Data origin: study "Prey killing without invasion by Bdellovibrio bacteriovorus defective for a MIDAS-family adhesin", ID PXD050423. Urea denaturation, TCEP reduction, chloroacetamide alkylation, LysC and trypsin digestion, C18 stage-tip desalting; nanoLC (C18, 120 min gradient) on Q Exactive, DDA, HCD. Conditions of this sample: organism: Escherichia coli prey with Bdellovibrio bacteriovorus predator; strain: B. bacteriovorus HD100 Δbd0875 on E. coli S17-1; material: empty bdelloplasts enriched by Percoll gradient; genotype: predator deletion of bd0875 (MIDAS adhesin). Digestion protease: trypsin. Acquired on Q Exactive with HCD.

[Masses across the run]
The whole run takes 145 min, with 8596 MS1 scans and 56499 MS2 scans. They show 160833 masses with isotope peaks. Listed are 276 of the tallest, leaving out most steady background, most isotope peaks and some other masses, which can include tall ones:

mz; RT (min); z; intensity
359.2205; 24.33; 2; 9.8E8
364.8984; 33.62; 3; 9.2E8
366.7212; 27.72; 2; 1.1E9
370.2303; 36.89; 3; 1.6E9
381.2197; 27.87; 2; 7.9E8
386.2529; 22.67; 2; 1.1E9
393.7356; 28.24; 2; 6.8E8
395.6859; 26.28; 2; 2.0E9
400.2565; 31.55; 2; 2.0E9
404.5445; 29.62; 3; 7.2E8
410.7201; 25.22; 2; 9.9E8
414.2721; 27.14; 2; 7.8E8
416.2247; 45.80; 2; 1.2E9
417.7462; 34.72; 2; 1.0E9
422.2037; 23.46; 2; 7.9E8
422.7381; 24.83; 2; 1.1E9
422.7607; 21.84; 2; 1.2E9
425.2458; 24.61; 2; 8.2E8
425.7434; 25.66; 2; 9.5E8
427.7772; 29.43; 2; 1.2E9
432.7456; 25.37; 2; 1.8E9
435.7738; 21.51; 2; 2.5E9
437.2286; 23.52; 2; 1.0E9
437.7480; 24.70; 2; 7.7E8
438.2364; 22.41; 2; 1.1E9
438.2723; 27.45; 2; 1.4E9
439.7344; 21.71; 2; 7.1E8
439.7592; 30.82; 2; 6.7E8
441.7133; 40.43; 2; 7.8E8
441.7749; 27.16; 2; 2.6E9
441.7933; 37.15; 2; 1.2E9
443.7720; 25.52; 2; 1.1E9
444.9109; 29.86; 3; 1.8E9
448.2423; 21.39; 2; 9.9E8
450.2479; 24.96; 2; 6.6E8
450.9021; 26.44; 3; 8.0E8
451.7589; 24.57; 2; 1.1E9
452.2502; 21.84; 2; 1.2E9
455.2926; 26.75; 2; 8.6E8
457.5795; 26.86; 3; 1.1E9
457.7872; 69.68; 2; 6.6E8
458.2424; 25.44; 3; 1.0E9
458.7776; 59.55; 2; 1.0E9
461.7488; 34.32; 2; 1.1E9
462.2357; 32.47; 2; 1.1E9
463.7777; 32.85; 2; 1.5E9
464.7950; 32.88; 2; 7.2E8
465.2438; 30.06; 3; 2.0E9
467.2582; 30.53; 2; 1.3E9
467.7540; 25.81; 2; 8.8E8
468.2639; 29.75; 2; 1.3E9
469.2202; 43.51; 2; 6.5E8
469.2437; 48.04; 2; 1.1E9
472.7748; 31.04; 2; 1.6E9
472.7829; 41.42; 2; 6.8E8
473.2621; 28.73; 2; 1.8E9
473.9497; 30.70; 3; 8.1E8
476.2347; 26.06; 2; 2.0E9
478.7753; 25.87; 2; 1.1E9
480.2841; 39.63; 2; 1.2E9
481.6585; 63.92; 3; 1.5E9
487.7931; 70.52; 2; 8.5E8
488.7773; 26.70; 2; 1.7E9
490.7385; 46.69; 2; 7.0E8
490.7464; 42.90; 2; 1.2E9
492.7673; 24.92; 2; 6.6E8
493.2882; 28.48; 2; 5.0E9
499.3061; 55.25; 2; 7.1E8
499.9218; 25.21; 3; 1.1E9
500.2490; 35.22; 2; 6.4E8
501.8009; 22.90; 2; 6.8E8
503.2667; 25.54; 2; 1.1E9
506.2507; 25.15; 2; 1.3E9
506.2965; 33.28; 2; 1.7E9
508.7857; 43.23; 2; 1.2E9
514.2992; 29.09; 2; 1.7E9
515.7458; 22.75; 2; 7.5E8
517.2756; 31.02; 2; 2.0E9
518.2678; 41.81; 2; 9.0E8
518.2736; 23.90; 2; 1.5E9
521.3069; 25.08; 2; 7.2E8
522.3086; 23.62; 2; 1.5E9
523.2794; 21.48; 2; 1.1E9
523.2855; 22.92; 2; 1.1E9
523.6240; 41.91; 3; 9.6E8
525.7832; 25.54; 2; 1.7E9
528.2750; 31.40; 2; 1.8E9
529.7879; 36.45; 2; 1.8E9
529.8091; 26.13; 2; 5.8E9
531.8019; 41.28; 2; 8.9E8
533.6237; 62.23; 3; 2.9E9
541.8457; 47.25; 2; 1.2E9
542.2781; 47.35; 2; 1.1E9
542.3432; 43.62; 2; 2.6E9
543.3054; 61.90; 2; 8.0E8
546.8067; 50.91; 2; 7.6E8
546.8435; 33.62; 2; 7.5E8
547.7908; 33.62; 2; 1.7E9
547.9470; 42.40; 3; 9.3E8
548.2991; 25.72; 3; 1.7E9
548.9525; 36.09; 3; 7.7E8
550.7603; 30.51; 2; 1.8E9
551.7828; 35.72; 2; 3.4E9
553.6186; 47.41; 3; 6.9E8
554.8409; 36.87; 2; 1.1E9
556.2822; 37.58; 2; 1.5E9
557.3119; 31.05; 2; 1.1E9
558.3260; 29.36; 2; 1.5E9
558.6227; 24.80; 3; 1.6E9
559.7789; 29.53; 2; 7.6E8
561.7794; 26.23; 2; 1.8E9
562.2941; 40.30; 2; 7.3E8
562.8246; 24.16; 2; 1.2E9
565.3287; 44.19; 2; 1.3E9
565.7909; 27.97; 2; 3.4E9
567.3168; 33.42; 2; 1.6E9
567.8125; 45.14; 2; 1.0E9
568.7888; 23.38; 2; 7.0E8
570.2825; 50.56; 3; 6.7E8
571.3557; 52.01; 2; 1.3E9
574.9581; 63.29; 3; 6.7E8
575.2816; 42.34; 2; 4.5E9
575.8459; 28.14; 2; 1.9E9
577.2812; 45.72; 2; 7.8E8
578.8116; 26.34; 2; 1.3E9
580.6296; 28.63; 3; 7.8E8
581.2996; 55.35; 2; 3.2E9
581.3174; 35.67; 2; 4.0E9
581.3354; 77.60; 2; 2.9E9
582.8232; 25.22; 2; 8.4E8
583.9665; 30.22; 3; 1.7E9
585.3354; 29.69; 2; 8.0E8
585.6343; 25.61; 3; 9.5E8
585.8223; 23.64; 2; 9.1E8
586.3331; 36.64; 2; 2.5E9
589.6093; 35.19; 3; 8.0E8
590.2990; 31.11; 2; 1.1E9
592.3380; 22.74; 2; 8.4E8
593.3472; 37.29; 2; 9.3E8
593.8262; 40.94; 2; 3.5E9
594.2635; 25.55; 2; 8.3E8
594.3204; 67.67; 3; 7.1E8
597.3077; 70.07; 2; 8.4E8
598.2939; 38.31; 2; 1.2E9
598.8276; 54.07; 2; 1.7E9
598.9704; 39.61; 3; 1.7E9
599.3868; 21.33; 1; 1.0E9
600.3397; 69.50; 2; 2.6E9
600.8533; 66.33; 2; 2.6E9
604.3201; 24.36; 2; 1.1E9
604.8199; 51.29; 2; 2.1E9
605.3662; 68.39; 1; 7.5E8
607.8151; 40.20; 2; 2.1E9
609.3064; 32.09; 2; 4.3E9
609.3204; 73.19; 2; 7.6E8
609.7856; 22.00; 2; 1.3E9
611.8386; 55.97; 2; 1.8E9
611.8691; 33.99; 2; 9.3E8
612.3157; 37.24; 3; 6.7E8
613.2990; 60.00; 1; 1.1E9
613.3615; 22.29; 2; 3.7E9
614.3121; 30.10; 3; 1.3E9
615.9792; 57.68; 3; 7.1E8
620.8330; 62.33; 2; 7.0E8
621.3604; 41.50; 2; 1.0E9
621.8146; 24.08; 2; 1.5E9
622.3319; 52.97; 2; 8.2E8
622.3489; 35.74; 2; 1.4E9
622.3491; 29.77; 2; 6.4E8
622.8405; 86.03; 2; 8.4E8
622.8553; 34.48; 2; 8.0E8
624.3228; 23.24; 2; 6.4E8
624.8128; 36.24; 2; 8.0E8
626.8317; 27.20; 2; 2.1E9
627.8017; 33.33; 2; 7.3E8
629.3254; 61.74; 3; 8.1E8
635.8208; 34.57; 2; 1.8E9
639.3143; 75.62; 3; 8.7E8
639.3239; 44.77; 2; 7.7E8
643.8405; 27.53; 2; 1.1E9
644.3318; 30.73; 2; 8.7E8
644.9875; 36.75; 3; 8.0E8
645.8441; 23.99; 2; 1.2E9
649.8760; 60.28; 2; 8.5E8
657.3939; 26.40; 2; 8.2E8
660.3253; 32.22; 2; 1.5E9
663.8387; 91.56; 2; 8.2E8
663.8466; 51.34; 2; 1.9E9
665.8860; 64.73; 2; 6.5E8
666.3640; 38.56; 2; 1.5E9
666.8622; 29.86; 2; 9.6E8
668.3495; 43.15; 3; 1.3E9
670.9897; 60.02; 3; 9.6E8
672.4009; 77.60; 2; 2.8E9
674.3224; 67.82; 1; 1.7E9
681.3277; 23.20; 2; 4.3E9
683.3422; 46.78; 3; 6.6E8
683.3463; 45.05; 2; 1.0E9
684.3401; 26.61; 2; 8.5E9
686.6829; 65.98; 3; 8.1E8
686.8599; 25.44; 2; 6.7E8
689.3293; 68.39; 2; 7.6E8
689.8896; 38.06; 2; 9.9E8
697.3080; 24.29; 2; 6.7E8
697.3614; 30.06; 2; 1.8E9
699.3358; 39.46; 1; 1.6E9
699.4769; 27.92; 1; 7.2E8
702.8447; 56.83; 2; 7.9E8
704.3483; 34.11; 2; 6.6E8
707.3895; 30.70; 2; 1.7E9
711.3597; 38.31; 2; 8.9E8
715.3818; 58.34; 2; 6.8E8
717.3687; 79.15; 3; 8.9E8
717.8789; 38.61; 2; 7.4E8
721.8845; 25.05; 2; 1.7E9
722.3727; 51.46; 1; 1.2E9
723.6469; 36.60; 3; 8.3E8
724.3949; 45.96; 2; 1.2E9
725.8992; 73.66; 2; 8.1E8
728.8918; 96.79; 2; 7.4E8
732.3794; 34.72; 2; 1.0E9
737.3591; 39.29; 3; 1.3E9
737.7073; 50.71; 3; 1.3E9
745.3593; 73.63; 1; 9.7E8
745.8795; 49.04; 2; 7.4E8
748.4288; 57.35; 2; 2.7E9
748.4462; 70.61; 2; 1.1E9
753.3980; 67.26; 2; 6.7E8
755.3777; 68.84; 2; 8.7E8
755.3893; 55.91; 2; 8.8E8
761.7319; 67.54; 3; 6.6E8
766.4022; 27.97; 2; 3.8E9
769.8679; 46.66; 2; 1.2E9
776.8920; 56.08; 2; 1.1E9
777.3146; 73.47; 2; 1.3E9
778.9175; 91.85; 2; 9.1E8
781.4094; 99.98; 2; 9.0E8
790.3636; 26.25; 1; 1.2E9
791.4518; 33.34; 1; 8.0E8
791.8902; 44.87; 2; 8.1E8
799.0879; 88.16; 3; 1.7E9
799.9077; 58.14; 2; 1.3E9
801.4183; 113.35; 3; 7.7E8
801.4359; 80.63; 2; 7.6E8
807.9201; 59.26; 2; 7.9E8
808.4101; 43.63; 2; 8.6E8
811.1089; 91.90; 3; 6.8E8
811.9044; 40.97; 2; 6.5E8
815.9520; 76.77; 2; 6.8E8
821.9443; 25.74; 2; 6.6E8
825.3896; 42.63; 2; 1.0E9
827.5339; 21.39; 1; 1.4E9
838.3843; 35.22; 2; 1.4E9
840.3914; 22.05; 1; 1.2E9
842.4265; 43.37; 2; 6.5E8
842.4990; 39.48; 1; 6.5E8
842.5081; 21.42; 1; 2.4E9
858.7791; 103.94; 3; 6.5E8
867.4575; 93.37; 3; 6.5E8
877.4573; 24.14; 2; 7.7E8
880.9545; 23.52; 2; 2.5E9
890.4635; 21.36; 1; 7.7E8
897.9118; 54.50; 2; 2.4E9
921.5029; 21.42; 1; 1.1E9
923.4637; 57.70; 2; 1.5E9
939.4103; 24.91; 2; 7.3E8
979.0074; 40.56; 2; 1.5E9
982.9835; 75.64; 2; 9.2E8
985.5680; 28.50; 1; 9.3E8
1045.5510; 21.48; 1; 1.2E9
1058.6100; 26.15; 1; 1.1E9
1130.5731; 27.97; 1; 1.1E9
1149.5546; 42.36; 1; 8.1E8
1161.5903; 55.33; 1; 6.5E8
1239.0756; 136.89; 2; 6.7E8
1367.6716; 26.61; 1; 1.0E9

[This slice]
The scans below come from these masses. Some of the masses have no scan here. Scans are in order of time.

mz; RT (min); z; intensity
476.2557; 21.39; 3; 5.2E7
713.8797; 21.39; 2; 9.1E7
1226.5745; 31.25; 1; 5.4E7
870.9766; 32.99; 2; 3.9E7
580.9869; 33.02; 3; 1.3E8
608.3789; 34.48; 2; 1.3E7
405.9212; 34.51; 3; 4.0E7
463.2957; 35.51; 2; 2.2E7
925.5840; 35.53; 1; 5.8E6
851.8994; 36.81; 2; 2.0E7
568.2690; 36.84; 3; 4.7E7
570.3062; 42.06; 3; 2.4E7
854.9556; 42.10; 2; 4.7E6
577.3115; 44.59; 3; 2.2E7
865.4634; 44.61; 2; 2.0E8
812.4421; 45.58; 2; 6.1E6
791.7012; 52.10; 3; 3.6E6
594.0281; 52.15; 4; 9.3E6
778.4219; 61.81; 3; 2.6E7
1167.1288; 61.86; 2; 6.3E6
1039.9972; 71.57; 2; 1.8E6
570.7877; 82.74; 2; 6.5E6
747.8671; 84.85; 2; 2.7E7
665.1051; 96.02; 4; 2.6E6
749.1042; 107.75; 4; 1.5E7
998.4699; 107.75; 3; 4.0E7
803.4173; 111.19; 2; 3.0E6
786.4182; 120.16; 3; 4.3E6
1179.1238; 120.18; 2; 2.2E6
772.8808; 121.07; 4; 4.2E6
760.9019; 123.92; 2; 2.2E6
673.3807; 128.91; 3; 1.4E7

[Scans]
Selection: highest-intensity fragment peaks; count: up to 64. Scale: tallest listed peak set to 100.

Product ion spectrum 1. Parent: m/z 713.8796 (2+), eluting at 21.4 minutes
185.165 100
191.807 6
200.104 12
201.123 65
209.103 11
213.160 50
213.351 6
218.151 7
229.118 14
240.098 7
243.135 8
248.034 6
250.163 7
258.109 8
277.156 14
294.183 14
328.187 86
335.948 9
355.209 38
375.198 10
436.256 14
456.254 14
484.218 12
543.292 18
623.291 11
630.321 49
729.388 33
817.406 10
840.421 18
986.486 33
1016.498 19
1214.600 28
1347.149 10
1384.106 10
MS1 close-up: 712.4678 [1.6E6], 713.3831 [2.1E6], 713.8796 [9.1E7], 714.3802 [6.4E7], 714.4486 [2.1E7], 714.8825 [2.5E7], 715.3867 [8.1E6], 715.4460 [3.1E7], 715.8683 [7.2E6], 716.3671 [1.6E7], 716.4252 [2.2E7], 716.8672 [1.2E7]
Ions assigned: 218.151 = y2 +AK; 355.209 = y3 +H; 456.254 = y4 +T; 543.292 = y5 +S; 630.321 = y6 +S; 729.388 = y7 +V; 986.486 = y9 +EQ; 1214.600 = y11 +DI; 213.160 = b2 +LV; 328.187 = b3 +D; 201.123 = y2-NH3; 840.421 = y8-NH3; 185.165 = a2; 209.103 = HA internal; 229.118 = DI internal; 240.098 = EQ-H2O internal; 243.135 = IE internal; 258.109 = EQ internal
Best match: LVDIEQVSSTHAK (secure)

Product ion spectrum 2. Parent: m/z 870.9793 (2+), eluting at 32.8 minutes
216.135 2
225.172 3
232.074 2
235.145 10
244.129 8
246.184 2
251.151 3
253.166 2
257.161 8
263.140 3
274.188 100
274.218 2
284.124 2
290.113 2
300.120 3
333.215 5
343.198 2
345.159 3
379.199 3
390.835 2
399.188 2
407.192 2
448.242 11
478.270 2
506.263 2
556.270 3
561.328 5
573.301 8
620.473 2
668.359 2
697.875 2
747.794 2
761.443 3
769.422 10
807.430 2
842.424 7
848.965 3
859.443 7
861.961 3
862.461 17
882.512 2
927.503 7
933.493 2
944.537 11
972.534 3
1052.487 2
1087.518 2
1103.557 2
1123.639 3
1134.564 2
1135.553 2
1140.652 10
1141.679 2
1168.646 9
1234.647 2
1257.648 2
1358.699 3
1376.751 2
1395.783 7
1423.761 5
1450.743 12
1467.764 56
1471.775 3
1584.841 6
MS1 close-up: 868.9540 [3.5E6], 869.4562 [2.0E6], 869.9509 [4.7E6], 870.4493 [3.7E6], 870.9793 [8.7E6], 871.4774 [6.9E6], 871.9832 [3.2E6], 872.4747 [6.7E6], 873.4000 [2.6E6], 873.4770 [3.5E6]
Ions assigned: 274.188 = y2 +VR; 573.301 = y5 +PSD; 769.422 = y7 +PV; 882.512 = y8 +I; 1257.648 = y11 +TC(cam)N; 1358.699 = y12 +T; 1471.775 = y13 +L; 1584.841 = y14 +L; 859.443 = b7; 972.534 = b8 +I; 1168.646 = b10 +PV; 1467.764 = b13 +PSD; 257.161 = y2-NH3; 556.270 = y5-NH3; 253.166 = b2-NH3; 842.424 = b7-NH3; 668.359 = b12-NH3^2; 1450.743 = b13-NH3; 944.537 = a8; 1140.652 = a10; 861.961 = parent-H2O^2; 862.461 = parent-NH3^2; 300.120 = PSD internal; 399.188 = VPSD internal
Best match: RLLTTC(cam)NIPVPSDVR (secure)

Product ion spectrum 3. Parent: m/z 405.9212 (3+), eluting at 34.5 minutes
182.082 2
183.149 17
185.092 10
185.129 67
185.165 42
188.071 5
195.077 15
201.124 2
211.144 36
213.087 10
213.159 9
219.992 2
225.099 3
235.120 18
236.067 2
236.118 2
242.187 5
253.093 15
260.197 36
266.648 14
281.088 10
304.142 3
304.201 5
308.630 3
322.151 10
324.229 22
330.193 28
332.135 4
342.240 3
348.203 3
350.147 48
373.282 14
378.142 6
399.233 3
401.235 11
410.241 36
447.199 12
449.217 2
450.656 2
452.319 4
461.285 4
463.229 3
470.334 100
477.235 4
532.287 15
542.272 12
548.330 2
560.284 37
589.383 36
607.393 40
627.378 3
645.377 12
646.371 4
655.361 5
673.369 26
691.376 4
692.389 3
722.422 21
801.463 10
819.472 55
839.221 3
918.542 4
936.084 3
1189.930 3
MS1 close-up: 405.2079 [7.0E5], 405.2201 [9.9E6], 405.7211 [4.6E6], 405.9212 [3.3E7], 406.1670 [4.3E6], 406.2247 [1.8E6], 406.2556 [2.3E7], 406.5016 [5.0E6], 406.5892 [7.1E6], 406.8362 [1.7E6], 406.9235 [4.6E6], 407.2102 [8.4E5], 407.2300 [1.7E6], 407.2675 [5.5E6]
Ions assigned: 260.197 = y2 +LK; 373.282 = y3 +L; 470.334 = y4 +P; 607.393 = y5 +H; 304.201 = y5^2; 722.422 = y6 +D; 819.472 = y7 +P; 410.241 = y7^2; 918.542 = y8 +V; 185.129 = b2 +LA; 242.187 = y2-H2O; 801.463 = y7-H2O; 401.235 = y7-H2O^2; 183.149 = PL-CO internal; 185.092 = PD-CO internal; 185.165 = IV-CO internal; 211.144 = PL internal; 213.087 = PD internal; 213.159 = IV internal; 225.099 = DH-CO internal; 235.120 = HP internal; 253.093 = DH internal; 324.229 = PLL internal; 348.203 = HPL internal; 350.147 = PDH internal; 447.199 = PDHP internal; 449.217 = VPDH internal; 461.285 = HPLL internal; 463.229 = DHPL internal; 560.284 = PDHPL internal; 673.369 = PDHPLL internal
Best match: LAIVPDHPLLK (secure)

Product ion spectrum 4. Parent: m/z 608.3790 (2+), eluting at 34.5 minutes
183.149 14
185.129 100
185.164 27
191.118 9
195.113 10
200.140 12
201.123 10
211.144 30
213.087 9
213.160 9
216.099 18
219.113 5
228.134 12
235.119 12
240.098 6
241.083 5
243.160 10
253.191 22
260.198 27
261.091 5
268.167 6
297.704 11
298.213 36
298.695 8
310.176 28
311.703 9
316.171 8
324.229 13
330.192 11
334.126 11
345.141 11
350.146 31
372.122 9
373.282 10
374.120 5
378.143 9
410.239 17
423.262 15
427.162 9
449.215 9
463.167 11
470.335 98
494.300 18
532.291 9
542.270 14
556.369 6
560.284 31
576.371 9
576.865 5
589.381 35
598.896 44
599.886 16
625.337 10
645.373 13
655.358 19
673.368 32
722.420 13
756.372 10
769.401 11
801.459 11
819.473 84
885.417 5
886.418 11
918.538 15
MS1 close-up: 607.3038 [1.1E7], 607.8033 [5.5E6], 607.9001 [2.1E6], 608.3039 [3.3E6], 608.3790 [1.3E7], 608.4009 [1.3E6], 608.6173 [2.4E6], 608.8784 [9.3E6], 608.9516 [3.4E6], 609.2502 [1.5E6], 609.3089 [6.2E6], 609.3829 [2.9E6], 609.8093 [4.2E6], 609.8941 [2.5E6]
The same neutral mass as scan 3, at another charge and at about the same time. Shared peaks include scan 3's b2, y2, y3, y4, y6, y7, y7^2 and y8.
Ions assigned: 260.198 = y2 +LK; 373.282 = y3 +L; 470.335 = y4 +P; 722.420 = y6 +DH; 819.473 = y7 +P; 410.239 = y7^2; 918.538 = y8 +V; 185.129 = b2 +LA; 298.213 = b3 +I; 801.459 = y7-H2O; 324.229 = PLL internal; 350.146 = PDH internal; 449.215 = VPDH internal; 560.284 = PDHPL internal; 673.368 = PDHPLL internal
Best match: LAIVPDHPLLK (secure)
Probably mixed in: ISQEMMALYK (2+, m/z 607.30): 201.123 = b2; 310.176 = y2; 423.262 = y3; 494.300 = y4; 625.337 = y5; 885.417 = y7

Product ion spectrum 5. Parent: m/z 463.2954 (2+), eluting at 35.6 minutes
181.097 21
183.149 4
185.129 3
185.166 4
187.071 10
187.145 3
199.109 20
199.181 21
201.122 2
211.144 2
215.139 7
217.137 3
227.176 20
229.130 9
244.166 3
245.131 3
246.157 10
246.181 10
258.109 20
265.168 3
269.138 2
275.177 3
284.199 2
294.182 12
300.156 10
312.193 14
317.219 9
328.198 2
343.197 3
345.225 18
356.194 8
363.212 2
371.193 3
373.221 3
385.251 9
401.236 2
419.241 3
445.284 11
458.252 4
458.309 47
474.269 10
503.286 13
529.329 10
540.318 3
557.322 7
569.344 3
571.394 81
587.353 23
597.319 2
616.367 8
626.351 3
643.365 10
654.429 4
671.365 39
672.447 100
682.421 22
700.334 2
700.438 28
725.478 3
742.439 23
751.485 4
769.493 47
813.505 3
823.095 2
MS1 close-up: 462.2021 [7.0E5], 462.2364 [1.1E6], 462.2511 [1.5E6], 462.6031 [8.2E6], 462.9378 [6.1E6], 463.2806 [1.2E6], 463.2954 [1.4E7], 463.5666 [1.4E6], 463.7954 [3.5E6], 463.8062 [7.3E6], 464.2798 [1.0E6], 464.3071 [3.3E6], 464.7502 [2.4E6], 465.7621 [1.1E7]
Ions assigned: 246.157 = y2 +AR; 345.225 = y3 +V; 458.309 = y4 +L; 571.394 = y5 +L; 672.447 = y6 +T; 769.493 = y7 +P; 385.251 = y7^2; 229.130 = y2-NH3; 328.198 = y3-NH3; 654.429 = y6-H2O; 181.097 = PT-H2O internal; 187.145 = TL-CO internal; 199.109 = PT internal; 199.181 = LL-CO internal; 215.139 = TL internal; 227.176 = LL internal; 284.199 = LVA internal; 294.182 = PTL-H2O internal; 312.193 = PTL internal
Best match: GVPTLLVAR (secure)

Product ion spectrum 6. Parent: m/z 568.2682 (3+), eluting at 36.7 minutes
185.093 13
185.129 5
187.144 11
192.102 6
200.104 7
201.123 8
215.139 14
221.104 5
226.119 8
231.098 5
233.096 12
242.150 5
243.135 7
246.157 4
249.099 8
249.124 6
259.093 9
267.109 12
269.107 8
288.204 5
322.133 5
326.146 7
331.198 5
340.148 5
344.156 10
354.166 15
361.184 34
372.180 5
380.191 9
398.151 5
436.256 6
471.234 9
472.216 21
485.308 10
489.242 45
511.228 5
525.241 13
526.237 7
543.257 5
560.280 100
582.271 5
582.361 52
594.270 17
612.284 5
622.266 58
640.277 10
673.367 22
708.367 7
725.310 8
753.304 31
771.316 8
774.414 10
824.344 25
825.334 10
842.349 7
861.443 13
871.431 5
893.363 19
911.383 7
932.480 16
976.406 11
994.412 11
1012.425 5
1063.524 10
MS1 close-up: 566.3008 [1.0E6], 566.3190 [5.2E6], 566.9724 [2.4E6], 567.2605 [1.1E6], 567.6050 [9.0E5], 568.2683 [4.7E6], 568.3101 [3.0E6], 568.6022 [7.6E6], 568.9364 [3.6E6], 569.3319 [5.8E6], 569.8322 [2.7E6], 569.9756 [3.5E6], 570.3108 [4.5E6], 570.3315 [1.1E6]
Ions assigned: 361.184 = y3 +GER; 489.242 = y4 +Q; 560.280 = y5 +A; 673.367 = y6 +L; 774.414 = y7 +T; 861.443 = y8 +S; 932.480 = y9 +A; 1063.524 = y10 +M; 640.277 = b5; 771.316 = b6 +M; 842.349 = b7 +A; 344.156 = y3-NH3; 471.234 = y4-H2O; 472.216 = y4-NH3; 543.257 = y5-NH3; 622.266 = b5-H2O; 753.304 = b6-H2O; 824.344 = b7-H2O; 911.383 = b8-H2O; 1012.425 = b9-H2O; 233.096 = a2; 612.284 = a5; 185.129 = LA internal; 187.144 = TL-CO internal; 200.104 = AQ internal; 215.139 = TL internal; 243.135 = LE internal; 249.099 = EH-H2O internal; 267.109 = EH internal; 269.107 = HM internal; 380.191 = LEH internal; 398.151 = EHM internal
Best match: EMLEHMASTLAQGER (secure)

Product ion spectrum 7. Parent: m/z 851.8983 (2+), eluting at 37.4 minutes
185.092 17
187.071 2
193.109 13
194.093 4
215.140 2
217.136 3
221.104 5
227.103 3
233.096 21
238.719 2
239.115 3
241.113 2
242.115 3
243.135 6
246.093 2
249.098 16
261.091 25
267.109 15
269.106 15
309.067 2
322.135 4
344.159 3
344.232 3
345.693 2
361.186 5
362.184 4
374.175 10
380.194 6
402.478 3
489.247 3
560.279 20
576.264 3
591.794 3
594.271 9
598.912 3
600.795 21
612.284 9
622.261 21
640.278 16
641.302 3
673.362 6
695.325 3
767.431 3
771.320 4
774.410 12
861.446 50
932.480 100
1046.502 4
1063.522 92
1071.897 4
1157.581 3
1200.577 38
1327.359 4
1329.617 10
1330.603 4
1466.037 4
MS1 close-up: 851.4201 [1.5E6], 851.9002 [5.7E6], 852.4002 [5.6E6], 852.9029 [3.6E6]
The same neutral mass as scan 6, in a different charge state. The peaks in common include scan 6's y3, y4, y5, y6, y7, y8, y9 and y10.
Ions assigned: 361.186 = y3 +GER; 489.247 = y4 +Q; 560.279 = y5 +A; 673.362 = y6 +L; 774.410 = y7 +T; 861.446 = y8 +S; 932.480 = y9 +A; 1063.522 = y10 +M; 1200.577 = y11 +H; 600.795 = y11^2; 1329.617 = y12 +E; 261.091 = b2 +EM; 374.175 = b3 +L; 640.278 = b5 +EH; 771.320 = b6 +M; 344.159 = y3-NH3; 1046.502 = y10-NH3; 591.794 = y11-H2O^2; 622.261 = b5-H2O; 233.096 = a2; 612.284 = a5; 187.071 = GE internal; 215.140 = TL internal; 239.115 = EH-CO internal; 241.113 = HM-CO internal; 243.135 = LE internal; 249.098 = EH-H2O internal; 267.109 = EH internal; 269.106 = HM internal; 362.184 = LEH-H2O internal; 380.194 = LEH internal
Best match: EMLEHMASTLAQGER (secure)

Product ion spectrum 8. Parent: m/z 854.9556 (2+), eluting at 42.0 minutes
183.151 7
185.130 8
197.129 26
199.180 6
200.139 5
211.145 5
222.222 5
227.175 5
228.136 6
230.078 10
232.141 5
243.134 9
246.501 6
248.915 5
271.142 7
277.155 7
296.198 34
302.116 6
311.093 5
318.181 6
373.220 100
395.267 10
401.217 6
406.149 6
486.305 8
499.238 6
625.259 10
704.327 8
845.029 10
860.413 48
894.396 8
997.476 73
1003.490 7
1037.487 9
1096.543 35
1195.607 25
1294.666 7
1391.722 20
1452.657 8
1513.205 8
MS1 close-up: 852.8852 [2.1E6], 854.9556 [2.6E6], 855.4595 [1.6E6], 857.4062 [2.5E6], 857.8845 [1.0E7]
Ions assigned: 373.220 = y3 +PTR; 704.327 = y6 +SED; 860.413 = y8 +GV; 997.476 = y9 +H; 499.238 = y9^2; 1096.543 = y10 +V; 1195.607 = y11 +V; 1294.666 = y12 +V; 1391.722 = y13 +P; 318.181 = b3 +LGF; 197.129 = PV internal; 296.198 = PVV internal; 395.267 = PVVV internal; 401.217 = GFPV internal
Best match: LGFPVVVHGVSEDPTR (secure)

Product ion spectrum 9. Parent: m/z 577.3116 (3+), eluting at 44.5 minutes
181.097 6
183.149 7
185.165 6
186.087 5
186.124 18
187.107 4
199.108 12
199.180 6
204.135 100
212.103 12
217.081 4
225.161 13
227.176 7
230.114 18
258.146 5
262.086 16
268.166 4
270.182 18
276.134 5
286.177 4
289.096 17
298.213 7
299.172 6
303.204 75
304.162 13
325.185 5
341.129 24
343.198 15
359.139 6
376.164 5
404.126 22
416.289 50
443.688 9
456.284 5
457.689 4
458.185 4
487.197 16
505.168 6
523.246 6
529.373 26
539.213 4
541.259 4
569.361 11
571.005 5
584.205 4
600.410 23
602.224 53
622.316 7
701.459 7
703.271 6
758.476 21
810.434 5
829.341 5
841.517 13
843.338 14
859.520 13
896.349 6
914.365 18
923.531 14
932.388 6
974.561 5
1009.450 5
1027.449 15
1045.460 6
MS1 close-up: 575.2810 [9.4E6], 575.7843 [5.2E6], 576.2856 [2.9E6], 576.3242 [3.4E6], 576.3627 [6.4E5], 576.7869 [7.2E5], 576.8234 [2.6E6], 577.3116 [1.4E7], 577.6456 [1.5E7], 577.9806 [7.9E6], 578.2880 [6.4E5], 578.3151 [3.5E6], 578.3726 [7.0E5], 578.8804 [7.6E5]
Ions assigned: 204.135 = y2 +GK; 303.204 = y3 +V; 416.289 = y4 +I; 529.373 = y5 +I; 600.410 = y6 +A; 701.459 = y7 +T; 758.476 = y8 +G; 859.520 = y9 +T; 974.561 = y10 +D; 270.182 = b3 +GVL; 186.124 = y2-H2O; 187.107 = y2-NH3; 286.177 = y3-NH3; 841.517 = y9-H2O; 181.097 = PT-H2O internal; 199.108 = PT internal; 199.180 = II-CO internal; 212.103 = GTA-H2O internal; 217.081 = DT internal; 227.176 = II internal; 230.114 = GTA internal; 262.086 = TC(cam) internal; 289.096 = C(cam)Q internal; 298.213 = AII internal; 341.129 = PTC(cam)-H2O internal; 343.198 = GTAI internal; 359.139 = PTC(cam) internal; 404.126 = C(cam)QD internal; 487.197 = PTC(cam)Q internal; 602.224 = PTC(cam)QD internal; 703.271 = PTC(cam)QDT internal
Best match: GVLPTC(cam)QDTGTAIIVGK (secure)

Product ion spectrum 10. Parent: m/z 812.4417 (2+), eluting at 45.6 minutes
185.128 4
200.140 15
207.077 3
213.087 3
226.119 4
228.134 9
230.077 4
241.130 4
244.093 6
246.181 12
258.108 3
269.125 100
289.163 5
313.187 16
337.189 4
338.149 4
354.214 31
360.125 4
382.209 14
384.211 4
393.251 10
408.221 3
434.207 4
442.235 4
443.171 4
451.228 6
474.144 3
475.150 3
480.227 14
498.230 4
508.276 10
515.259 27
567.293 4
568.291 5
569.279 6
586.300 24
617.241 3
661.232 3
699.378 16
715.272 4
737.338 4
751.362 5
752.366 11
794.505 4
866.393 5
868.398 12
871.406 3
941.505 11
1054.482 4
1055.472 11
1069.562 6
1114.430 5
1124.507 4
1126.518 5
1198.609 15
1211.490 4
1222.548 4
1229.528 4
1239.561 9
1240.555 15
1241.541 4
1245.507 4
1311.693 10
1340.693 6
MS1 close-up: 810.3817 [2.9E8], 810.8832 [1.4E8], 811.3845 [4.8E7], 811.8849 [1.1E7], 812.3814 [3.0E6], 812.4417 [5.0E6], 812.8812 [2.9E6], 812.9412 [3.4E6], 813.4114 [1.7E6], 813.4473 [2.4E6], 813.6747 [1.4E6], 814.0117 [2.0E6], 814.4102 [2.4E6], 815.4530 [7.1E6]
Ions assigned: 289.163 = y2 +NR; 515.259 = y4 +PE; 586.300 = y5 +A; 699.378 = y6 +I; 941.505 = y8 +EL; 1069.562 = y9 +Q; 1198.609 = y10 +E; 1311.693 = y11 +I; 185.128 = b2 +LA; 313.187 = b3 +Q; 498.230 = y4-NH3; 568.291 = y5-H2O
Best match: LAQIEQELIAPENR (secure)

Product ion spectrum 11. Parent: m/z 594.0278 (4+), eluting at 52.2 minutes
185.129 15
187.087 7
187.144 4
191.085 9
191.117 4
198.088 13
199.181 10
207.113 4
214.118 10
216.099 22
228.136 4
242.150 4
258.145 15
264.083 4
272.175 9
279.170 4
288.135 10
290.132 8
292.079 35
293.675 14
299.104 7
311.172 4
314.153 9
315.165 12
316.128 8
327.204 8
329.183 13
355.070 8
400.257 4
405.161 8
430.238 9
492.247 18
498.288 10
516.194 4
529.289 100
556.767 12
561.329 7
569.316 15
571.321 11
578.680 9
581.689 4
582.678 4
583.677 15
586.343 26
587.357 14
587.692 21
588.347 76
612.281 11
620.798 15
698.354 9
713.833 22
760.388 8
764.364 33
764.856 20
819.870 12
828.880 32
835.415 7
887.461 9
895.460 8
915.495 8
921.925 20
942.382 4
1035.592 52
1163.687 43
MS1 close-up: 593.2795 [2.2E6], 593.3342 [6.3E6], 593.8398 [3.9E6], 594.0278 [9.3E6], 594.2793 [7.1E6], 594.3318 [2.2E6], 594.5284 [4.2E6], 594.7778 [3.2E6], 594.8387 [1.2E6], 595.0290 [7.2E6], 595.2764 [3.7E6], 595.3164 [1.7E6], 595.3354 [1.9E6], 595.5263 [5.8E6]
Ions assigned: 586.343 = y5; 293.675 = y5^2; 492.247 = y8^2 +MHE; 556.767 = y9^2 +E; 620.798 = y10^2 +Q; 713.833 = y11^2 +W; 764.364 = y12^2 +T; 828.880 = y13^2 +E; 921.925 = y14^2 +W; 185.129 = b2 +AL; 569.316 = y5-NH3; 698.354 = y6-NH3; 835.415 = y7-NH3; 612.281 = y10-NH3^2; 819.870 = y13-H2O^2; 311.172 = LQS-H2O internal; 329.183 = LQS internal; 405.161 = SMW internal
Best match: ALQSMWETWQEMHEPGTRR (secure)

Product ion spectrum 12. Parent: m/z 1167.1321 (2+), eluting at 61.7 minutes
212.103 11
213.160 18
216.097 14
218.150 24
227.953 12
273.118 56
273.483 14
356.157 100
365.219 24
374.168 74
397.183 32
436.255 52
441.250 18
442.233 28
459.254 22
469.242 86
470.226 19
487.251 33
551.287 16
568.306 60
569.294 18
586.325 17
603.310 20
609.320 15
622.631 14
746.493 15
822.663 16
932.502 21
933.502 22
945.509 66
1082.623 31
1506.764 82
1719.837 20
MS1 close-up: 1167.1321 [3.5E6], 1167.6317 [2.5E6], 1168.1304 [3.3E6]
Ions assigned: 218.150 = y2 +AK; 365.219 = y3 +F; 436.255 = y4 +A; 945.509 = y9; 1506.764 = y14; 273.118 = b3 +TGN; 374.168 = b4 +T; 487.251 = b5 +I; 586.325 = b6 +V; 356.157 = b4-H2O; 469.242 = b5-H2O; 470.226 = b5-NH3; 568.306 = b6-H2O; 569.294 = b6-NH3; 459.254 = a5; 212.103 = PN internal; 213.160 = IV internal; 216.097 = NT internal; 397.183 = PNNA internal; 442.233 = KPSE internal
Best match: TGNTIVIKPSEFTPNNAIAFAK (probable)

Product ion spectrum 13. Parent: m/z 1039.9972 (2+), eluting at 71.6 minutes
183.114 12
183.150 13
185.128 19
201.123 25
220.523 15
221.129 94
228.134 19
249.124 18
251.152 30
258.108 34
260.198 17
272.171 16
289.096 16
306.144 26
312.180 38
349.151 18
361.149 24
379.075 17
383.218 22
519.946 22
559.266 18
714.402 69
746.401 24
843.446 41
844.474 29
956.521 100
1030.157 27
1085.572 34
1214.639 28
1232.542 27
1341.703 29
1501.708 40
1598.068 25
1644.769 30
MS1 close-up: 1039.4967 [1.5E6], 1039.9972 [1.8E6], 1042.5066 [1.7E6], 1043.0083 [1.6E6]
Ions assigned: 312.180 = y2 +HR; 383.218 = y3 +A; 714.402 = y6 +AFL; 843.446 = y7 +E; 956.521 = y8 +L; 1085.572 = y9 +E; 1341.703 = y11 +QQ; 1501.708 = y12 +C(cam); 249.124 = b2 +TF; 306.144 = b3 +G; 221.129 = a2; 185.128 = LA internal; 258.108 = QE internal; 289.096 = C(cam)Q internal
Best match: TFGEAAC(cam)QQELEAFLAHR as its M+1 isotope (secure)

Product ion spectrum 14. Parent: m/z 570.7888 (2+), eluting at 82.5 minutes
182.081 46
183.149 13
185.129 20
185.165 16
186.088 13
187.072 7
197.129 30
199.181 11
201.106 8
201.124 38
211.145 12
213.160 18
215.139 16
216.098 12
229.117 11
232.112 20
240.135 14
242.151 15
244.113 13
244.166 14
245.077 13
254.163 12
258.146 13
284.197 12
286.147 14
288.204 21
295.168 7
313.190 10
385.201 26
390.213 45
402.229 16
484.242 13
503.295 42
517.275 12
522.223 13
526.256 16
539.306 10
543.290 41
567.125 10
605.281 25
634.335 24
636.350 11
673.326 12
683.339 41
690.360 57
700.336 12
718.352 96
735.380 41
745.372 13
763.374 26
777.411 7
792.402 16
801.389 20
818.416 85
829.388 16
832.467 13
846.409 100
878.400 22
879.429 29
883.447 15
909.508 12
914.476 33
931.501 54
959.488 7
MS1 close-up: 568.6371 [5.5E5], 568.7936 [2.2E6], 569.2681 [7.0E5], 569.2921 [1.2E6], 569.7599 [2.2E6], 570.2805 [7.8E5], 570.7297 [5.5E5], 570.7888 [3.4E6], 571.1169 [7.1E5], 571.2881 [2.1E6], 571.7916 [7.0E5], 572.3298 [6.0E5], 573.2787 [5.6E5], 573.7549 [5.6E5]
Ions assigned: 182.081 = y1 +Y; 295.168 = y2 +L; 254.163 = b2 +RP; 385.201 = b3 +M; 286.147 = b4^2 +W; 718.352 = b5 +F; 846.409 = b6 +Q; 959.488 = b7 +L; 700.336 = b5-H2O; 829.388 = b6-NH3; 690.360 = a5; 818.416 = a6; 931.501 = a7
Best match: RPMWFQLY (secure)

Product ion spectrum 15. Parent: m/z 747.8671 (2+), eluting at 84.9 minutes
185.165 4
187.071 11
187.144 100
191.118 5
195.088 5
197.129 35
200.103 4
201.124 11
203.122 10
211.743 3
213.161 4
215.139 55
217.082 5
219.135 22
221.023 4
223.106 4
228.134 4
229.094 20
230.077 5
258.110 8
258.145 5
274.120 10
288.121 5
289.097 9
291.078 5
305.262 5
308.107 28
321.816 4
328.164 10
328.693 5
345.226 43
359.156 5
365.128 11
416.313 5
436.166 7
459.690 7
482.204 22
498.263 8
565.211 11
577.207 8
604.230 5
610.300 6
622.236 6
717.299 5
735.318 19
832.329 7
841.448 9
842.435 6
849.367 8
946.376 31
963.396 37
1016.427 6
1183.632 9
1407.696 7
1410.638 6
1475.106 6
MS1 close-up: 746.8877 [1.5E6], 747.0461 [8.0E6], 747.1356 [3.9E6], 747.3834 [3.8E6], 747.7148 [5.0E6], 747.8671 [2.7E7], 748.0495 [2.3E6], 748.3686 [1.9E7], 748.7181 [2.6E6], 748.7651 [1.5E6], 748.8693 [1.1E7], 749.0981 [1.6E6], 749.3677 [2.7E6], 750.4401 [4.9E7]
Ions assigned: 219.135 = y2 +LS; 308.107 = b2 +FC(cam); 365.128 = b3 +G; 436.166 = b4 +A; 565.211 = b5 +E; 622.236 = b6 +G; 735.318 = b7 +L; 849.367 = b8 +N; 963.396 = b9 +N; 201.124 = y2-H2O; 604.230 = b6-H2O; 717.299 = b7-H2O; 832.329 = b8-NH3; 946.376 = b9-NH3; 258.110 = GAE internal; 289.097 = C(cam)GA internal; 328.164 = NNV internal
Best match: FC(cam)GAEGLNNVITLS (secure)

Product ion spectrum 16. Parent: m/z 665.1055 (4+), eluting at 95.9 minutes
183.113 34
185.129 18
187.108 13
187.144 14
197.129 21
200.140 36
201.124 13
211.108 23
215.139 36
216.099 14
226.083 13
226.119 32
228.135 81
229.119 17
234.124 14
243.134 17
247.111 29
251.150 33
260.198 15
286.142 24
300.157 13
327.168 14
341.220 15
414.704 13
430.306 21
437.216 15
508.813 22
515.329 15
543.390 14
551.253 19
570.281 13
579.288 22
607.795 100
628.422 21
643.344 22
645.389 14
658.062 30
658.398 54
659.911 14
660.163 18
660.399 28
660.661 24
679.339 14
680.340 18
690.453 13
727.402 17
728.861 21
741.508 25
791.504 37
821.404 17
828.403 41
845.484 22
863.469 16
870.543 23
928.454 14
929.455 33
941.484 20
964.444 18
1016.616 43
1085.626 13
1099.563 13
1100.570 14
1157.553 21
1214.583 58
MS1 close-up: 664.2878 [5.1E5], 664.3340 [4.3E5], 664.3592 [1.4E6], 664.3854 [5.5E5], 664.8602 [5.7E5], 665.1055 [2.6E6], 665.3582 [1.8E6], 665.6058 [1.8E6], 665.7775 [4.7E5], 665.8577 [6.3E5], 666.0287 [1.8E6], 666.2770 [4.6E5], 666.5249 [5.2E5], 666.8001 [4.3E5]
Ions assigned: 260.198 = y2 +LK; 187.144 = y3^2 +L; 430.306 = y4 +G; 543.390 = y5 +I; 690.453 = y6 +F; 791.504 = y7 +T; 1016.616 = y9 +PQ; 508.813 = y9^2; 251.150 = b2 +IH; 828.403 = b6; 414.704 = b6^2; 941.484 = b7 +I; 1157.553 = b9 +TD; 579.288 = b9^2; 1214.583 = b10 +G; 607.795 = b10^2; 728.861 = b12^2 +LE; 821.404 = b14^2 +NA; 570.281 = b9-H2O^2; 286.142 = DGL internal; 300.157 = GLE internal; 327.168 = PQT internal
Best match: IHYREEITDGLENAPQTFIGLLK (secure)

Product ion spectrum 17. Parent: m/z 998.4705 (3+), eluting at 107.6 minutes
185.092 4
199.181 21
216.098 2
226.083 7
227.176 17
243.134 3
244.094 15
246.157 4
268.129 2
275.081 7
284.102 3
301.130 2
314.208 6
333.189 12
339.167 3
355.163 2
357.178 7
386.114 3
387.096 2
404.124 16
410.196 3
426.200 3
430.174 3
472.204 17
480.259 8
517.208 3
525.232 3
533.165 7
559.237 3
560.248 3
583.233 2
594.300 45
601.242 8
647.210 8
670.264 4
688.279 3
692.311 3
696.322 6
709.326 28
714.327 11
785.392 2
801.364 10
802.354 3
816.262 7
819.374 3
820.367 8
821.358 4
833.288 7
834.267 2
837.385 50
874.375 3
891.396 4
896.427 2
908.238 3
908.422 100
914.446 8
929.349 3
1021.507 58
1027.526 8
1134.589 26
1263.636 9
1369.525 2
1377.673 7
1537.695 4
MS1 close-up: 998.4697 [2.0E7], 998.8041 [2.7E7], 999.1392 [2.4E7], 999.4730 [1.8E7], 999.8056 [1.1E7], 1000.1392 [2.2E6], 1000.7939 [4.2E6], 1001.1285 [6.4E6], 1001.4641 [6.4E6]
Ions assigned: 246.157 = y2 +AR; 333.189 = y3 +S; 480.259 = y4 +F; 594.300 = y5 +N; 709.326 = y6 +D; 355.163 = y6^2; 837.385 = y7 +Q; 908.422 = y8 +A; 1021.507 = y9 +L; 1134.589 = y10 +L; 1263.636 = y11 +E; 1377.673 = y12 +N; 1537.695 = y13 +C(cam); 227.176 = b2 +LL; 314.208 = b3 +S; 914.446 = b9; 1027.526 = b10 +I; 819.374 = y7-H2O; 820.367 = y7-NH3; 410.196 = y7-H2O^2; 891.396 = y8-NH3; 896.427 = b9-H2O; 199.181 = a2; 185.092 = SP internal; 216.098 = NE-CO internal; 226.083 = NE-H2O internal; 243.134 = EI internal; 244.094 = NE internal; 275.081 = C(cam)N internal; 301.130 = WN internal; 339.167 = NEL-H2O internal; 357.178 = NEL internal; 386.114 = NEC(cam)-H2O internal; 404.124 = NEC(cam) internal; 430.174 = WNE internal; 472.204 = PSTAD internal; 517.208 = C(cam)NEL internal; 533.165 = EC(cam)NE internal; 601.242 = PSTADE internal
Best match: LLSPSTADEIWNEC(cam)NELLAQDNFSAR (secure)

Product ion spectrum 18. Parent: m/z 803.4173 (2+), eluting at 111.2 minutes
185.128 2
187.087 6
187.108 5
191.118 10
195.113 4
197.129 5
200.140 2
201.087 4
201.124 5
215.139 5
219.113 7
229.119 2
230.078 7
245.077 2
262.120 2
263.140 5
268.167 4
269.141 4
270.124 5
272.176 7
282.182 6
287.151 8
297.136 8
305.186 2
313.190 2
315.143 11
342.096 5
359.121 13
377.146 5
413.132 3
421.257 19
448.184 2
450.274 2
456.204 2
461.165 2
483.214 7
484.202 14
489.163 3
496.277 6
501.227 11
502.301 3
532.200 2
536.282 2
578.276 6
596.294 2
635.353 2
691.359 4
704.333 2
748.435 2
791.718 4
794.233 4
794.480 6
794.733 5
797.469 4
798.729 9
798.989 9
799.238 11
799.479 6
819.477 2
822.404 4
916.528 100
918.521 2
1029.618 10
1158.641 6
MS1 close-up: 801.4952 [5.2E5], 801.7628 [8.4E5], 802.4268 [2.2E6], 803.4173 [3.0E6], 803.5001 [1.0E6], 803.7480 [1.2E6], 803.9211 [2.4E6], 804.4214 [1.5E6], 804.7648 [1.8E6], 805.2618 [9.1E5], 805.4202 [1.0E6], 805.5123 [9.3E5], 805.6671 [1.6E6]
Ions assigned: 421.257 = y3 +VFR; 536.282 = y4 +D; 635.353 = y5 +V; 748.435 = y6 +I; 819.477 = y7 +A; 916.528 = y8 +P; 1029.618 = y9 +I; 1158.641 = y10 +E; 219.113 = b2 +AF; 448.184 = b4 +ND; 315.143 = b3-H2O; 191.118 = a2; 185.128 = AI internal; 230.078 = ND internal; 245.077 = DE internal; 262.120 = FN internal; 282.182 = IPA internal; 359.121 = NDE internal; 377.146 = FND internal; 496.277 = PAIVD internal
Best match: AFNDEIPAIVDVFR (secure)

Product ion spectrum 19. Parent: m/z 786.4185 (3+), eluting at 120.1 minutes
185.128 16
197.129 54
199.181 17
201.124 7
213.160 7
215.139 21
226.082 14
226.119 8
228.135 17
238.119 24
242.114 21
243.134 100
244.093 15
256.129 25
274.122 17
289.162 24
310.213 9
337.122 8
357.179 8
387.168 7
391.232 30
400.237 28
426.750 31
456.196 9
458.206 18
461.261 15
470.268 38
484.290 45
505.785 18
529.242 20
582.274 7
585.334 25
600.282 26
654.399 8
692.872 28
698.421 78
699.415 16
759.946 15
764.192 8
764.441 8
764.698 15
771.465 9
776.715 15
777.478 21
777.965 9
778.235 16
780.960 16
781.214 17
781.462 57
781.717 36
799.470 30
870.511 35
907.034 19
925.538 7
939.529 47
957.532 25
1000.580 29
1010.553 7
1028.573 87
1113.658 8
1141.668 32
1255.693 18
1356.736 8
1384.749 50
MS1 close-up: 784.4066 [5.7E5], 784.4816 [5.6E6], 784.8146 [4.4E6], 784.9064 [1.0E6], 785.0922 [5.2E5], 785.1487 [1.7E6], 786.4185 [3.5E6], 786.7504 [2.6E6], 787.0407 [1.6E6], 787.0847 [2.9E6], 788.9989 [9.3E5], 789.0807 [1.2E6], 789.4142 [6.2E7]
Ions assigned: 484.290 = b4; 585.334 = b5 +T; 698.421 = b6 +L; 799.470 = b7 +T; 400.237 = b7^2; 870.511 = b8 +A; 957.532 = b9 +S; 1028.573 = b10 +A; 1141.668 = b11 +L; 1255.693 = b12 +N; 1384.749 = b13 +E; 692.872 = b13^2; 243.134 = y2-H2O; 781.462 = b7-H2O; 391.232 = b7-H2O^2; 426.750 = b8-H2O^2; 939.529 = b9-H2O; 470.268 = b9-H2O^2; 1010.553 = b10-H2O; 505.785 = b10-H2O^2; 1000.580 = a10; 1113.658 = a11; 185.128 = AL internal; 197.129 = TL-H2O internal; 213.160 = IV internal; 215.139 = TL internal; 226.082 = NE-H2O internal; 228.135 = LN internal; 238.119 = PSA-H2O internal; 244.093 = NE internal; 256.129 = PSA internal; 274.122 = AMA internal; 357.179 = LNE internal; 387.168 = PSAM internal; 458.206 = PSAMA internal; 529.242 = PSAMAA internal
Best match: RIVDTLTASALNEPSAMAAALEL (probable)

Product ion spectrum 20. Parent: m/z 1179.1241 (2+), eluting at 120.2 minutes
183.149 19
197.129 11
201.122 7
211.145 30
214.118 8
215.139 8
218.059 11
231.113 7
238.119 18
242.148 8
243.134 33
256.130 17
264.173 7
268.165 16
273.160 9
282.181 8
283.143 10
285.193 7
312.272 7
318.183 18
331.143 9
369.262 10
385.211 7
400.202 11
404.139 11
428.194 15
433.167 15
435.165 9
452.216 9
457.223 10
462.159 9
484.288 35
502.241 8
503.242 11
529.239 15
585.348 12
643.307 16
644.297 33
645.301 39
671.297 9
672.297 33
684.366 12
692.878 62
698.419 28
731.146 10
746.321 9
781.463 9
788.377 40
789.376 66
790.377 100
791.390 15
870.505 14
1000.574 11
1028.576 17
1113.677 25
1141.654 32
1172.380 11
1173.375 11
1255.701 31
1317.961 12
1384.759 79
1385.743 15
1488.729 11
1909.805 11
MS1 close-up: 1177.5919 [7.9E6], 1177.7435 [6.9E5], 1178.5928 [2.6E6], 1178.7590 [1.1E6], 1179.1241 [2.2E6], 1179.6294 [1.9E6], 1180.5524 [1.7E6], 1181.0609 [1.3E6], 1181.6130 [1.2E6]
The same neutral mass as scan 19, in a different charge state and at about the same time. Recurring here: scan 19's b4, b6, b8, b10, b11, b12, b13 and b13^2.
Ions assigned: 369.262 = b3 +RIV; 484.288 = b4 +D; 698.419 = b6 +TL; 870.505 = b8 +TA; 1028.576 = b10 +SA; 1141.654 = b11 +L; 1255.701 = b12 +N; 1384.759 = b13 +E; 692.878 = b13^2; 243.134 = y2-H2O; 781.463 = b7-H2O; 684.366 = b13-NH3^2; 1000.574 = a10; 214.118 = AAA internal; 238.119 = PSA-H2O internal; 256.130 = PSA internal; 385.211 = AALE internal
Best match: RIVDTLTASALNEPSAMAAALEL (probable)

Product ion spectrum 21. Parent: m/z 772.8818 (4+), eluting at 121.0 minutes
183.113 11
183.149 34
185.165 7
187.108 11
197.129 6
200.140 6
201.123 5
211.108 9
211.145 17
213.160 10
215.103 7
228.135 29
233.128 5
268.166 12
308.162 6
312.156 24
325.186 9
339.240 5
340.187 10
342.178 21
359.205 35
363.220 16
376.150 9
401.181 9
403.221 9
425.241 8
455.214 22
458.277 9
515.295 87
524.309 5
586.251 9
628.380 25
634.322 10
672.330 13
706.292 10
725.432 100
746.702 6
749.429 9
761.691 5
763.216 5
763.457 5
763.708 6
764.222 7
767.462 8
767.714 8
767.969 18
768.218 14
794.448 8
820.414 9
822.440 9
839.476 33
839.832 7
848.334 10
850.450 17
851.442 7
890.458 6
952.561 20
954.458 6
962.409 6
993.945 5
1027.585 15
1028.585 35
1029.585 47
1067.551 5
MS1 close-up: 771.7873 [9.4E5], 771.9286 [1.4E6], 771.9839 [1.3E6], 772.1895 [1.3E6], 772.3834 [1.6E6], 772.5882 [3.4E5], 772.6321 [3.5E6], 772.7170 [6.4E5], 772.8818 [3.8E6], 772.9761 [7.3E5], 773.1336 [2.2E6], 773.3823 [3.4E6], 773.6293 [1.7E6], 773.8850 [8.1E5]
Ions assigned: no assignments
Best match: no reliable match

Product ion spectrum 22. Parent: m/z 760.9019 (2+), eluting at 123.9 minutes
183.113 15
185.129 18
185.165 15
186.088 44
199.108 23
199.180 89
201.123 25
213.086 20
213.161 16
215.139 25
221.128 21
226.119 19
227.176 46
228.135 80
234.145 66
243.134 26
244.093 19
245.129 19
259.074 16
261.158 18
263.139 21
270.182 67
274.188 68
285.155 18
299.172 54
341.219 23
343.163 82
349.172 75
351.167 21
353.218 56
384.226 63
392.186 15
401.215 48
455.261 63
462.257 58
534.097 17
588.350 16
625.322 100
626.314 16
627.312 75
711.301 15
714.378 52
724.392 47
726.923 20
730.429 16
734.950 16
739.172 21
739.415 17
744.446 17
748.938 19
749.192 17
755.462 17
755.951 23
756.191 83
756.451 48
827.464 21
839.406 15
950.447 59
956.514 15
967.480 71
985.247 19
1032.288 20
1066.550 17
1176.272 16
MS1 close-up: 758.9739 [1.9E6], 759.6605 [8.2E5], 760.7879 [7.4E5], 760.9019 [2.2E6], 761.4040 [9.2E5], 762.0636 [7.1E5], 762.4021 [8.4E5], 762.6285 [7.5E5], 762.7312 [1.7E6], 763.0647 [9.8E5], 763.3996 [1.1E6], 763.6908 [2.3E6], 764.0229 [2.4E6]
Ions assigned: 234.145 = y2 +SK; 349.172 = y3 +D; 462.257 = y4 +L; 625.322 = y5 +Y; 724.392 = y6 +V; 839.406 = y7 +D; 967.480 = y8 +Q; 1066.550 = y9 +V; 626.314 = y11^2 +NA; 270.182 = b2 +(carb)-LI; 384.226 = b3 +N; 455.261 = b4 +A; 950.447 = y8-NH3; 285.155 = NAV internal; 299.172 = INA internal; 343.163 = VQD internal
Best match: (carb)-LINAVQDVYLDSK (probable)

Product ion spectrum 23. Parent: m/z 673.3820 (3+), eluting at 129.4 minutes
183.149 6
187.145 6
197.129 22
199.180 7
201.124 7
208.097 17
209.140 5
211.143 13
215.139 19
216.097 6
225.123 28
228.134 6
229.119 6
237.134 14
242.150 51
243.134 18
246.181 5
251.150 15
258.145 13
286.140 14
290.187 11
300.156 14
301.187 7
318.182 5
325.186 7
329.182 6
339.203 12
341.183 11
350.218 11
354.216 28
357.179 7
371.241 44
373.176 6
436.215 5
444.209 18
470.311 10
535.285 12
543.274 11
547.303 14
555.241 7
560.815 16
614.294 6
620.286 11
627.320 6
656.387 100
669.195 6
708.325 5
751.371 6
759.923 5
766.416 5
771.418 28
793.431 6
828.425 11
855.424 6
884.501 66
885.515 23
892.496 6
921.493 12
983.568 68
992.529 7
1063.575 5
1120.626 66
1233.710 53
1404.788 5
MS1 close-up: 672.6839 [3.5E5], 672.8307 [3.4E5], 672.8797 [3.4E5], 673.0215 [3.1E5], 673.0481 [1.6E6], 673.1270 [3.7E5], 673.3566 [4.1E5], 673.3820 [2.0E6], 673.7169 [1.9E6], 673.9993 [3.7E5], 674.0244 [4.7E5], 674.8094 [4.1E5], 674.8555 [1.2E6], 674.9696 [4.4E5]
Ions assigned: no assignments
Best match: none found

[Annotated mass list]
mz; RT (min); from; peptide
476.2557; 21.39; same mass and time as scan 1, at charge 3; LVDIEQVSSTHAK
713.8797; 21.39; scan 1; LVDIEQVSSTHAK
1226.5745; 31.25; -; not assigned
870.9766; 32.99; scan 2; RLLTTC(cam)NIPVPSDVR
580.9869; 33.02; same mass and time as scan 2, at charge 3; RLLTTC(cam)NIPVPSDVR
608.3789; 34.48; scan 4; LAIVPDHPLLK
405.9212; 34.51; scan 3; LAIVPDHPLLK
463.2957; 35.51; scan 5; GVPTLLVAR
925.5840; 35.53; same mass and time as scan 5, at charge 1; GVPTLLVAR
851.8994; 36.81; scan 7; EMLEHMASTLAQGER
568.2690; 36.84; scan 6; EMLEHMASTLAQGER
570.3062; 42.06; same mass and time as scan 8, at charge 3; LGFPVVVHGVSEDPTR
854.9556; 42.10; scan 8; LGFPVVVHGVSEDPTR
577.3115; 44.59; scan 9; GVLPTC(cam)QDTGTAIIVGK
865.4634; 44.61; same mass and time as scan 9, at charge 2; GVLPTC(cam)QDTGTAIIVGK
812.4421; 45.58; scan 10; LAQIEQELIAPENR
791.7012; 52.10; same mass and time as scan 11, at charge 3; ALQSMWETWQEMHEPGTRR
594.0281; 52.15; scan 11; ALQSMWETWQEMHEPGTRR
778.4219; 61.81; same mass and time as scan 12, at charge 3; TGNTIVIKPSEFTPNNAIAFAK
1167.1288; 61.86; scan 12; TGNTIVIKPSEFTPNNAIAFAK
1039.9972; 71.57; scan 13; TFGEAAC(cam)QQELEAFLAHR as its M+1 isotope
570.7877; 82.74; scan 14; RPMWFQLY
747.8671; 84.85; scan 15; FC(cam)GAEGLNNVITLS
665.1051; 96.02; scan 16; IHYREEITDGLENAPQTFIGLLK
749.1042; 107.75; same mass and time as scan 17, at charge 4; LLSPSTADEIWNEC(cam)NELLAQDNFSAR
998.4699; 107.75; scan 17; LLSPSTADEIWNEC(cam)NELLAQDNFSAR
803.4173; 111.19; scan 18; AFNDEIPAIVDVFR
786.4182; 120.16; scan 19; RIVDTLTASALNEPSAMAAALEL
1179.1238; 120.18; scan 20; RIVDTLTASALNEPSAMAAALEL
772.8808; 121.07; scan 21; not assigned
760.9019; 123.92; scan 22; (carb)-LINAVQDVYLDSK
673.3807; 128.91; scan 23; not assigned